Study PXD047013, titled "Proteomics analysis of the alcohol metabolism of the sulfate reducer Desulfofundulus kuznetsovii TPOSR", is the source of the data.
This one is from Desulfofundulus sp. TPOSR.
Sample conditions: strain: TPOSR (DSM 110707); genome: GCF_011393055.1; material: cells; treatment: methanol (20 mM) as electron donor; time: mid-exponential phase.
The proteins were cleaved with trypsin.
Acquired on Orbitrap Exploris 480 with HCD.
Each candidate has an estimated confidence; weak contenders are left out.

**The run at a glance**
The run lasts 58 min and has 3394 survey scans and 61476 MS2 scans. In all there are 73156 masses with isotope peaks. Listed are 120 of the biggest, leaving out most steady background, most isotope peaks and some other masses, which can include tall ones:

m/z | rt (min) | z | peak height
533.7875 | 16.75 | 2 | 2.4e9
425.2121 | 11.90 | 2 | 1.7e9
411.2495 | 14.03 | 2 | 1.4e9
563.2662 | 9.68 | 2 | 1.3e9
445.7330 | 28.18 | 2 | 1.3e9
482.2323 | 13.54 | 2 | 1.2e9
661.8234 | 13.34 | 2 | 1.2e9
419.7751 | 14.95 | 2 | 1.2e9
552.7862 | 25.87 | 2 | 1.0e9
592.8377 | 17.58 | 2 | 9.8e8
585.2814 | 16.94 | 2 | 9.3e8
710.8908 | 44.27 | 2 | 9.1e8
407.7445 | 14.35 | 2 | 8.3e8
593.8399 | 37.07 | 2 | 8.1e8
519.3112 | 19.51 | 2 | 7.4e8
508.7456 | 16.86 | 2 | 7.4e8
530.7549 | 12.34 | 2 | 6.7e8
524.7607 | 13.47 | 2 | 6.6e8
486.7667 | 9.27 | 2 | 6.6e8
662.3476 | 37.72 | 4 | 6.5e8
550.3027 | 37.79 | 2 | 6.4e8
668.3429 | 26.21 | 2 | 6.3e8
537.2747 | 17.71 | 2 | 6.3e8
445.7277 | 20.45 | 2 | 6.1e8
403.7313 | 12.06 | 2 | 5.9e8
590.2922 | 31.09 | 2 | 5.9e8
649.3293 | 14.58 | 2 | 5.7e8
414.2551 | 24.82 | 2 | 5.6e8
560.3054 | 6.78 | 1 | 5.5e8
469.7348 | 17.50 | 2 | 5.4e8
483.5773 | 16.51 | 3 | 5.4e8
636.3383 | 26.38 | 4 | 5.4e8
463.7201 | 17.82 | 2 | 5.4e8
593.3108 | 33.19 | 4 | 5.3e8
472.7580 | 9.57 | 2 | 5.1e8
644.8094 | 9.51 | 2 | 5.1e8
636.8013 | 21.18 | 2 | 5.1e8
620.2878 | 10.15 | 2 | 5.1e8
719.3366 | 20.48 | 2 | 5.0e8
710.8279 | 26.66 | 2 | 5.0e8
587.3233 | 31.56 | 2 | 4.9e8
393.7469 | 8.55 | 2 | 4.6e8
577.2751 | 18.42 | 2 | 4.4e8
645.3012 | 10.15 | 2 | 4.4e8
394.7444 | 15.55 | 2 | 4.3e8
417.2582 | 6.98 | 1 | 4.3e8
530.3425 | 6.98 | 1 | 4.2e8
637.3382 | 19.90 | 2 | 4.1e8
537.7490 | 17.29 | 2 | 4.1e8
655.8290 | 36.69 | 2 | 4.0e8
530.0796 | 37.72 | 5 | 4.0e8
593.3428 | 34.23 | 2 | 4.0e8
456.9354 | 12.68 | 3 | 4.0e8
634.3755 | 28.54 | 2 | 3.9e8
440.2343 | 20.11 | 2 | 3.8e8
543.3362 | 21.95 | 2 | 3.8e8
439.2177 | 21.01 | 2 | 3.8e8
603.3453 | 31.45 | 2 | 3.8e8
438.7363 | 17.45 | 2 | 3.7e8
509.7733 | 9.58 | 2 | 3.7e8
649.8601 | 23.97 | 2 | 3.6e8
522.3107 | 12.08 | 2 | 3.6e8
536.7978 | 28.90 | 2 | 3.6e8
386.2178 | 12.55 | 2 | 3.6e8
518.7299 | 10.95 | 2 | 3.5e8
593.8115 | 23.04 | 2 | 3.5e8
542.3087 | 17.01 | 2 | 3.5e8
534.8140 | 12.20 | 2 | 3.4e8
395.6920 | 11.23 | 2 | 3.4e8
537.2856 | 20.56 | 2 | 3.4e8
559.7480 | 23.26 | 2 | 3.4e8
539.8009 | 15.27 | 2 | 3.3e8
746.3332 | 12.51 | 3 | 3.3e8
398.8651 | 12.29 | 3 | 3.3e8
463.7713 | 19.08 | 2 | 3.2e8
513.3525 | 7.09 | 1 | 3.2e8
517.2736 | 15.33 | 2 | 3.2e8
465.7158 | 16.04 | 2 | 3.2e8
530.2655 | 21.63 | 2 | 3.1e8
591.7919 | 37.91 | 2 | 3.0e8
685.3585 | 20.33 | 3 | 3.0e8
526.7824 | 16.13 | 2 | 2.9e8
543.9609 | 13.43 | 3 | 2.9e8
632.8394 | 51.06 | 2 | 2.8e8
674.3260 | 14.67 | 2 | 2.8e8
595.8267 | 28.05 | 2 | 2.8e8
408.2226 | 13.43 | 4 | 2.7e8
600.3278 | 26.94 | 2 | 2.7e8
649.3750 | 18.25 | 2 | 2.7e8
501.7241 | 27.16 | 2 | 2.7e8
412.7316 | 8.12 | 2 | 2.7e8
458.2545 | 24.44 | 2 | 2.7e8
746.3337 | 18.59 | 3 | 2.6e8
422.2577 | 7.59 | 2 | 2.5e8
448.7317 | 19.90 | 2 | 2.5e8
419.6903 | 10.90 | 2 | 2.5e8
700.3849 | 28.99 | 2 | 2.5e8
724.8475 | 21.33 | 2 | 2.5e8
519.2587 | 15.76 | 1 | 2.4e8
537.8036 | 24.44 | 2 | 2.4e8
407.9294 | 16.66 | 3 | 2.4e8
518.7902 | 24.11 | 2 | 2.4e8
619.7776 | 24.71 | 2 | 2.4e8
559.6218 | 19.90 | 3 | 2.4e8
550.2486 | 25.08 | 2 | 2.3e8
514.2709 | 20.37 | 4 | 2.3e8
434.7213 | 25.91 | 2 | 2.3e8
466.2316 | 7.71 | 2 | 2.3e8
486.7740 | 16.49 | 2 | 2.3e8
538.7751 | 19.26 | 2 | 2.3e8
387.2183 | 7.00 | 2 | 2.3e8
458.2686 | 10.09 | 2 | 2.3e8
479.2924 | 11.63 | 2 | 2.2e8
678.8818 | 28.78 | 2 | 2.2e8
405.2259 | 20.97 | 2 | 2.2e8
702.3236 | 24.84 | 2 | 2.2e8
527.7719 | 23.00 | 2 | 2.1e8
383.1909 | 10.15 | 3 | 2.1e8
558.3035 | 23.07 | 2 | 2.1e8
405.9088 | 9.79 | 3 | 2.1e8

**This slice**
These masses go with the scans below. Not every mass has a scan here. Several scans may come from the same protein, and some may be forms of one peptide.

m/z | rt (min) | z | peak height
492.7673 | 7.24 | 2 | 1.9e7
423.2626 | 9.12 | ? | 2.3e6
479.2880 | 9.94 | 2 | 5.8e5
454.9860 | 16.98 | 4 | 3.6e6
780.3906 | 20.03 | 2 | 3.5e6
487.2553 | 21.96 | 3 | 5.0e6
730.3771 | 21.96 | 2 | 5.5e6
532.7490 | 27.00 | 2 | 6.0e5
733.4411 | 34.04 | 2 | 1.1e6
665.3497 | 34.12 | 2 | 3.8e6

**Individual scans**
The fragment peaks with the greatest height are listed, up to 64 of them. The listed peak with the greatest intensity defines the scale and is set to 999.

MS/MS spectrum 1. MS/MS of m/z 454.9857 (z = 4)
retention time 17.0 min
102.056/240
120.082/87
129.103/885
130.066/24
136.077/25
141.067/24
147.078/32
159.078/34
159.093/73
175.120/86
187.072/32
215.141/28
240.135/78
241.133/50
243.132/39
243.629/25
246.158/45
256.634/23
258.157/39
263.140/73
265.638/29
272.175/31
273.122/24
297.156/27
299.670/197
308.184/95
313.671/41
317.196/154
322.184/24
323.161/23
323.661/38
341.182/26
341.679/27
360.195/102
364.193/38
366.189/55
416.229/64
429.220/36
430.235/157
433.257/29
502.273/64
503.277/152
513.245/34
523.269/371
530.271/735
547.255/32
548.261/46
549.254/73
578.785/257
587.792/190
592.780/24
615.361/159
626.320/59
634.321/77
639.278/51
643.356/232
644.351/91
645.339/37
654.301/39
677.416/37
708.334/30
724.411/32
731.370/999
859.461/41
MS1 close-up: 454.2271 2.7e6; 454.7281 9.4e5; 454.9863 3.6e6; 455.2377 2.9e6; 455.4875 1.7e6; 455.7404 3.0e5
What it could be:
#1 TRTGNLEGEKPMWAAR: 0.99
Fragment matches: y_6 = 731.370 | b_5 = 530.271 | y_9²⁺ = 523.269 | y_10-H2O²⁺ = 578.785 | imm E = 102.056 | b_6 = 643.356 | y_10²⁺ = 587.792 | a_6 = 615.361 | y_7²⁺ = 430.235 | y_3 = 317.196 | y_4 = 503.277 | y_1 = 175.120 | y_5 = 634.321 | imm W = 159.093 | b_4 = 416.229 | a_5 = 502.273 | y_6²⁺ = 366.189 | b_2-NH3 = 241.133 | y_2 = 246.158 | y_7 = 859.461 | b_6-NH3²⁺ = 313.671 | b_2 = 258.157 | int(RTGN) = 429.220 | int(TG) = 159.078 | b_5-NH3 = 513.245 | int(EG) = 187.072 | b_5²⁺ = 265.638 | y_4-NH3²⁺ = 243.629 | int(TG-H2O) = 141.067 | b_6²⁺ = 322.184 | int(TGN) = 273.122 | b_5-H2O²⁺ = 256.634

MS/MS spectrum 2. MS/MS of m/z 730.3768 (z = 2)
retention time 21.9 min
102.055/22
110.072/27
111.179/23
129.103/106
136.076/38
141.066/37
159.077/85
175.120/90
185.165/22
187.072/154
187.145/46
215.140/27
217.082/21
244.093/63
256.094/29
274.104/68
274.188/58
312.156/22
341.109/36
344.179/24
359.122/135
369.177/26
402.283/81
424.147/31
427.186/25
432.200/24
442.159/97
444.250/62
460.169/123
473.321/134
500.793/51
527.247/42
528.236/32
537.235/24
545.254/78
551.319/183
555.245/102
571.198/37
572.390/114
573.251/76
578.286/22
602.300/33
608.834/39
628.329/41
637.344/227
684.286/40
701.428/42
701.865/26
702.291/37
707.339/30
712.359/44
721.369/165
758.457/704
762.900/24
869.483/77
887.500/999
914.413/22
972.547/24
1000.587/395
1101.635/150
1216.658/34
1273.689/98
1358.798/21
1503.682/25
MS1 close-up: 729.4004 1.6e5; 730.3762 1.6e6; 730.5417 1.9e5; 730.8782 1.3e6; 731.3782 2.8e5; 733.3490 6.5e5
What it could be:
#1 GEGDTIEGEVAKVR: 0.99
Fragment matches: y_8 = 887.500 | y_7 = 758.457 | y_9 = 1000.587 | y_12²⁺ = 637.344 | y_10²⁺ = 551.319 | precursor-H2O²⁺ = 721.369 | b_2 = 187.072 | y_10 = 1101.635 | b_4 = 359.122 | y_4 = 473.321 | b_5 = 460.169 | y_5 = 572.390 | b_6-H2O = 555.245 | y_12 = 1273.689 | b_5-H2O = 442.159 | y_1 = 175.120 | a_2 = 159.077 | y_3 = 402.283 | y_8-H2O = 869.483 | b_6 = 573.251 | int(GDT) = 274.104 | b_3 = 244.093 | y_8²⁺ = 444.250 | y_2 = 274.188 | y_9²⁺ = 500.793 | int(TI-CO) = 187.145 | y_6 = 701.428 | y_12-H2O²⁺ = 628.329 | b_7-H2O = 684.286 | y_11²⁺ = 608.834 | b_7 = 702.291 | b_4-H2O = 341.109 | y_11 = 1216.658 | int(GDT-H2O) = 256.094 | int(TI) = 215.140 | y_13²⁺ = 701.865 | imm E = 102.055 | int(DT) = 217.082

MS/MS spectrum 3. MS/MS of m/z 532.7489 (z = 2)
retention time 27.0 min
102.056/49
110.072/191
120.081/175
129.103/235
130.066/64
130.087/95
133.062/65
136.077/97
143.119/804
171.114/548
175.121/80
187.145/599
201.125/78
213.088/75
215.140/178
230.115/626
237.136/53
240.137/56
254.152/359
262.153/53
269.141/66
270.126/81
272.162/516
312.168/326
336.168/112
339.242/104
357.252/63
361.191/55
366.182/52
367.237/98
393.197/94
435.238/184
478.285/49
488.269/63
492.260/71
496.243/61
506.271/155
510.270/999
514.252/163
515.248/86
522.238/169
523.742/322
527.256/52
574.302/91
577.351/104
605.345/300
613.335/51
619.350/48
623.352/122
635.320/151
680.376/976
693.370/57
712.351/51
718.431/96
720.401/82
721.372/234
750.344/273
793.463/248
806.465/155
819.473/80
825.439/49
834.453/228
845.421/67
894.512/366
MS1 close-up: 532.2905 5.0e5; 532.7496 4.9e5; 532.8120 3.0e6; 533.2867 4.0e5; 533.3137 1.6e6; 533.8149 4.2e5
What it could be:
#1 QWDLEMSR: 0.90
Fragment matches: precursor-H2O²⁺ = 523.742 | y_6 = 750.344 | y_4 = 522.238 | y_5 = 635.320 | y_3 = 393.197 | y_1 = 175.121 | y_2 = 262.153 | imm E = 102.056

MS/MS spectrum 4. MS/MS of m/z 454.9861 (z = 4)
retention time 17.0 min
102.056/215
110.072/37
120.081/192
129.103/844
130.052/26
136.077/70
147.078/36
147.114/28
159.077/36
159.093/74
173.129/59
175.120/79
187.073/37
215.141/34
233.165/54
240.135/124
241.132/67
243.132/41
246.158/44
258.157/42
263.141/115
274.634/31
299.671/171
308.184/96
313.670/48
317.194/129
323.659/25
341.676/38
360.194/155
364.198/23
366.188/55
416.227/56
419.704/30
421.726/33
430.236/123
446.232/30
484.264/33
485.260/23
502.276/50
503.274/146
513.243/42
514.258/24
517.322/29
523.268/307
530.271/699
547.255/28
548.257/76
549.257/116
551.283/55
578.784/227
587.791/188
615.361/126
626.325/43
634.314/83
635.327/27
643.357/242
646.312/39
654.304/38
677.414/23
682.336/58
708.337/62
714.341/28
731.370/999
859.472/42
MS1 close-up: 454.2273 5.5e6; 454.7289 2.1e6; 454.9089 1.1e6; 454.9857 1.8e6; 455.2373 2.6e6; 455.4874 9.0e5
The same precursor as scan 1 and at about the same time. Recurring here: scan 1's y_4, y_5, y_6, y_6²⁺, y_7, y_7²⁺, y_9²⁺ and y_10²⁺.
What it could be:
#1 TRTGNLEGEKPMWAAR: 0.99
Fragment matches: y_6 = 731.370 | b_5 = 530.271 | y_9²⁺ = 523.268 | b_6 = 643.357 | y_10-H2O²⁺ = 578.784 | imm E = 102.056 | y_10²⁺ = 587.791 | y_4 = 503.274 | y_3 = 317.194 | a_6 = 615.361 | y_7²⁺ = 430.236 | y_5 = 634.314 | y_1 = 175.120 | imm W = 159.093 | b_2-NH3 = 241.132 | b_4 = 416.227 | y_6²⁺ = 366.188 | a_5 = 502.276 | b_6-NH3²⁺ = 313.670 | y_2 = 246.158 | b_6-NH3 = 626.325 | b_2 = 258.157 | y_7 = 859.472 | b_5-NH3 = 513.243 | int(EG) = 187.073 | int(TG) = 159.077 | y_7-NH3²⁺ = 421.726 | y_6-NH3 = 714.341 | y_11-H2O²⁺ = 635.327 | y_9-H2O²⁺ = 514.258

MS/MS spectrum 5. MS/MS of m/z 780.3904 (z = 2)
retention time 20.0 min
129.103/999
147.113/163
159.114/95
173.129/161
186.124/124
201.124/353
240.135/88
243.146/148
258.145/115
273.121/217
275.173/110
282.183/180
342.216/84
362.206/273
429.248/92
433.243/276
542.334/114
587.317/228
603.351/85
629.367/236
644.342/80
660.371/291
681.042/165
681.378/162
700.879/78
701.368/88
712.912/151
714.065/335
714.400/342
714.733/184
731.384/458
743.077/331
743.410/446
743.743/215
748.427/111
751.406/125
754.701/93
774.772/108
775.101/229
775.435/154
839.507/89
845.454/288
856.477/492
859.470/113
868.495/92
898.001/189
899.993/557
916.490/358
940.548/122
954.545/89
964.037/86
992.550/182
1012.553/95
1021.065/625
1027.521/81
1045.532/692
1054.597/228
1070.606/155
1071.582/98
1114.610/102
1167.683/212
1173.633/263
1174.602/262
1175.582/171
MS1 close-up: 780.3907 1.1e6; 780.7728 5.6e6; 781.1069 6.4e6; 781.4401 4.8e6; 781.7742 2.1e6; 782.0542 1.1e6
What it could be:
#1 TGNLEGEKPMWAAR: 0.60
#2 anything else: 0.40
Fragment matches: y_9 = 1045.532 | b_3 = 273.121 | y_7 = 859.470 | y_9-H2O = 1027.521
Probable second peptide in the scan: LSVGGKSPLTGGIKEANAGGIASQK (3+), giving y_1 = 147.113 | b_2 = 201.124 | y_2 = 275.173 | y_3 = 362.206 | y_4 = 433.243 | y_7 = 660.371 | y_10 = 916.490 | b_10 = 940.548

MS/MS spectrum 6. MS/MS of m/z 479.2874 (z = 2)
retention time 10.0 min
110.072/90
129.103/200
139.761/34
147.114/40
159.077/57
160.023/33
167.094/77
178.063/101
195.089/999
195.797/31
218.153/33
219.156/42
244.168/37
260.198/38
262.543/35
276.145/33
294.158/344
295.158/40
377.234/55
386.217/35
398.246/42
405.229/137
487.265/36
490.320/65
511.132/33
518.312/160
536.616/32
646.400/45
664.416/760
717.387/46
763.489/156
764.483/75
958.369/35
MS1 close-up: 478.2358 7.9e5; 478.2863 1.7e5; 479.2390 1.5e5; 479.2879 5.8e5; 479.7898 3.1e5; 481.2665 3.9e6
What it could be:
#1 GHVPLGHLK: 0.98
Fragment matches: b_2 = 195.089 | y_6 = 664.416 | b_3 = 294.158 | y_1-H2O = 129.103 | int(PLGHL) = 518.312 | y_7 = 763.489 | int(PLGH) = 405.229 | imm H = 110.072 | a_2 = 167.094 | y_1 = 147.114 | y_2 = 260.198 | b_3-H2O = 276.145

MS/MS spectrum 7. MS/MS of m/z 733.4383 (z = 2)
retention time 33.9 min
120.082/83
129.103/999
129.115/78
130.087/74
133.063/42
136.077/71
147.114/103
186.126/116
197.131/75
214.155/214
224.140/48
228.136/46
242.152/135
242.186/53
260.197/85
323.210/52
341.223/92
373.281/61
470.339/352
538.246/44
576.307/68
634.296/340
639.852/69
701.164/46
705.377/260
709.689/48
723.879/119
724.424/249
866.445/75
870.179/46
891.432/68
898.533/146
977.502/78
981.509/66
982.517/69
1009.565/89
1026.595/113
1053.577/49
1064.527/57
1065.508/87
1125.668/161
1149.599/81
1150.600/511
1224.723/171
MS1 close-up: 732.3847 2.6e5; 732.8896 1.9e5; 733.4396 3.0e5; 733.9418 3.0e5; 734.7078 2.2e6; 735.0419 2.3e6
What it could be:
#1 QIVVQDEALPLLK: 0.99
Fragment matches: y_1-H2O = 129.103 | y_4 = 470.339 | precursor-H2O²⁺ = 724.424 | a_2 = 214.155 | y_11 = 1224.723 | y_10 = 1125.668 | y_8 = 898.533 | b_2 = 242.152 | y_9 = 1026.595 | y_1 = 147.114 | b_3 = 341.223 | y_9-NH3 = 1009.565 | y_2 = 260.197 | b_8-NH3 = 866.445 | y_1-NH3 = 130.087 | y_3 = 373.281 | y_2-H2O = 242.186 | b_3-H2O = 323.210 | b_2-H2O = 224.140

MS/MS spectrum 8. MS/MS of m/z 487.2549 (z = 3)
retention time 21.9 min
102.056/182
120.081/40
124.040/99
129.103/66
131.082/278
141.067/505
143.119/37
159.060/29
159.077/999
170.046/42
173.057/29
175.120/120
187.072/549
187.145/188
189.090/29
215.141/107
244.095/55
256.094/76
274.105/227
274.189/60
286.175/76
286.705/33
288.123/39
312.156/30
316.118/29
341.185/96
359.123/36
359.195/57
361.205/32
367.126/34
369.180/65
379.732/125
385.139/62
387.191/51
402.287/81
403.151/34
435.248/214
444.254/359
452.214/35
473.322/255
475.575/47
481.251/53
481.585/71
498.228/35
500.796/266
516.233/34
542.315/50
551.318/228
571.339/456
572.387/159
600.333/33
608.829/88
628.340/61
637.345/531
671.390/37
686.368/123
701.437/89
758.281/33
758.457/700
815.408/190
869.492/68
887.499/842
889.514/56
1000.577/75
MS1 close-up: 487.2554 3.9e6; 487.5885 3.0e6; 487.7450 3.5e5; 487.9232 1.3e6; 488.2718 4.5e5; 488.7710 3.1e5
The same neutral mass as scan 2, at another charge and at about the same time. Shared peaks include that scan's y_7, y_8, y_8²⁺, y_9, y_9²⁺, y_10²⁺, y_11²⁺ and y_12²⁺.
What it could be:
#1 GEGDTIEGEVAKVR: 0.99
Fragment matches: a_2 = 159.077 | y_8 = 887.499 | y_7 = 758.457 | b_2 = 187.072 | y_12²⁺ = 637.345 | y_8²⁺ = 444.254 | y_9²⁺ = 500.796 | y_4 = 473.322 | y_10²⁺ = 551.318 | int(GDT) = 274.105 | y_8-H2O²⁺ = 435.248 | int(TI-CO) = 187.145 | imm E = 102.056 | y_5 = 572.387 | y_7²⁺ = 379.732 | y_1 = 175.120 | int(TI) = 215.141 | y_6 = 701.437 | y_11²⁺ = 608.829 | y_3 = 402.287 | int(GDT-H2O) = 256.094 | y_9 = 1000.577 | precursor-H2O³⁺+i = 481.585 | y_8-H2O = 869.492 | y_12-H2O²⁺ = 628.340 | y_2 = 274.189 | b_3 = 244.095 | precursor-H2O³⁺ = 481.251 | int(GDTI) = 387.191 | y_10-H2O²⁺ = 542.315 | b_4 = 359.123 | int(EGDT) = 403.151 | int(GD) = 173.057 | int(EGE) = 316.118

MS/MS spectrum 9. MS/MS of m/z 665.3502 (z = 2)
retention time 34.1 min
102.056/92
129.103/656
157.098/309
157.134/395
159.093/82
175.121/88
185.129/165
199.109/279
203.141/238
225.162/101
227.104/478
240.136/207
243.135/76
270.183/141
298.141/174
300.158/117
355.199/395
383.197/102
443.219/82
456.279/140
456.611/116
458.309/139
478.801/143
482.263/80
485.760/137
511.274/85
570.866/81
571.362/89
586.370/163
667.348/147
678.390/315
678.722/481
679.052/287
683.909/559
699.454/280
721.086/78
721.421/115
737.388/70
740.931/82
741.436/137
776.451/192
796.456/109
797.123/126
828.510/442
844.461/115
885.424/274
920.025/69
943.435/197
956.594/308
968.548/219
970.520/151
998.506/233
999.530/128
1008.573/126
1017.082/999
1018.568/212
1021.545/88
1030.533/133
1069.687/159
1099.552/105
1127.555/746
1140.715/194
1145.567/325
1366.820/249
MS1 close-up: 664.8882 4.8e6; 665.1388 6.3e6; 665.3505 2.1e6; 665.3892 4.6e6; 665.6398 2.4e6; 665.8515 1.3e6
What it could be:
#1 ALDWDRQIELA: 0.99
Fragment matches: b_9 = 1127.555 | a_2 = 157.134 | y_9 = 1145.567 | b_7 = 885.424 | y_2 = 203.141 | b_8 = 998.506 | b_2 = 185.129 | a_8 = 970.520 | y_8 = 1030.533 | b_3 = 300.158 | y_7 = 844.461 | imm E = 102.056 | b_7²⁺ = 443.219 | imm W = 159.093

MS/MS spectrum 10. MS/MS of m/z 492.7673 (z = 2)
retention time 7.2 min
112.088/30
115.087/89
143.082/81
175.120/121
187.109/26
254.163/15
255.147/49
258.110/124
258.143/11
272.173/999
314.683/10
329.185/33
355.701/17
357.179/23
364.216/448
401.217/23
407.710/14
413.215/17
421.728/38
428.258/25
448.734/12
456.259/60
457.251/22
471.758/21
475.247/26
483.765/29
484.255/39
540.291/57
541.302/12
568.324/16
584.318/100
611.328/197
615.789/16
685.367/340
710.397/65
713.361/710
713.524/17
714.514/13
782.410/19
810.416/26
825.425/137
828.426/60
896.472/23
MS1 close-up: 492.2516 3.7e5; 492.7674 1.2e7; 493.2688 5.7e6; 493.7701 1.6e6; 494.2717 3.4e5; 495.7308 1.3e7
What it could be:
#1 AADVAREPR: 0.99
Fragment matches: y_2 = 272.173 | b_7 = 713.361 | y_6²⁺ = 364.216 | a_7 = 685.367 | y_5-NH3 = 611.328 | y_7-NH3 = 825.425 | b_3 = 258.110 | y_1 = 175.120 | b_6 = 584.318 | a_2 = 115.087 | b_2 = 143.082 | y_6-NH3 = 710.397 | int(VARE) = 456.259 | y_4-NH3 = 540.291 | y_2-NH3 = 255.147 | precursor-NH3²⁺ = 484.255 | y_7²⁺ = 421.728 | a_4 = 329.185 | imm R-NH3 = 112.088 | precursor-H2O²⁺ = 483.765 | b_8 = 810.416 | y_3 = 401.217 | b_4 = 357.179 | y_8-NH3 = 896.472 | y_8²⁺ = 457.251 | y_6-NH3²⁺ = 355.701 | y_7-NH3²⁺ = 413.215 | y_2-H2O = 254.163 | y_8-NH3²⁺ = 448.734 | y_5²⁺ = 314.683

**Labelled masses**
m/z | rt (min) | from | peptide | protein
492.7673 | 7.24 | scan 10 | AADVAREPR | Phosphomethylpyrimidine synthase (A0A1M6M6L5)
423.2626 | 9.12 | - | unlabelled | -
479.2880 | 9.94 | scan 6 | GHVPLGHLK | Phosphomethylpyrimidine synthase (A0A1M6M6L5)
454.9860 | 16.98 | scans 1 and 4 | TRTGNLEGEKPMWAAR | thi4
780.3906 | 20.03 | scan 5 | TGNLEGEKPMWAAR (uncertain) | thi4, if the peptide is right
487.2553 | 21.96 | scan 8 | GEGDTIEGEVAKVR | Phosphomethylpyrimidine synthase (A0A1M6M6L5)
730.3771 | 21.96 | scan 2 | GEGDTIEGEVAKVR | Phosphomethylpyrimidine synthase (A0A1M6M6L5)
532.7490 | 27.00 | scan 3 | QWDLEMSR | Phosphomethylpyrimidine synthase (A0A1M6M6L5)
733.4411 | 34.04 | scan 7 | QIVVQDEALPLLK | thi4
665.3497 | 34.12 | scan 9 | ALDWDRQIELA | Phosphomethylpyrimidine synthase (A0A1M6M6L5)

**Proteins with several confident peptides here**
- Scans 1, 4 and 7: 2 peptides of Thiamine thiazole synthase (thi4, A0A1M6K7G9, Desulfofundulus thermosubterraneus). These scans cover residues 73-85 and 188-203 of its 257 residues. Scan 5 may belong here too.
- Scans 2, 3, 6, 8, 9 and 10: 5 peptides of Phosphomethylpyrimidine synthase (SAMN02745219_03344, A0A1M6M6L5, Desulfofundulus thermosubterraneus). These scans cover residues 72-85, 269-277, 356-364, 367-374 and 378-388 of its 432 residues.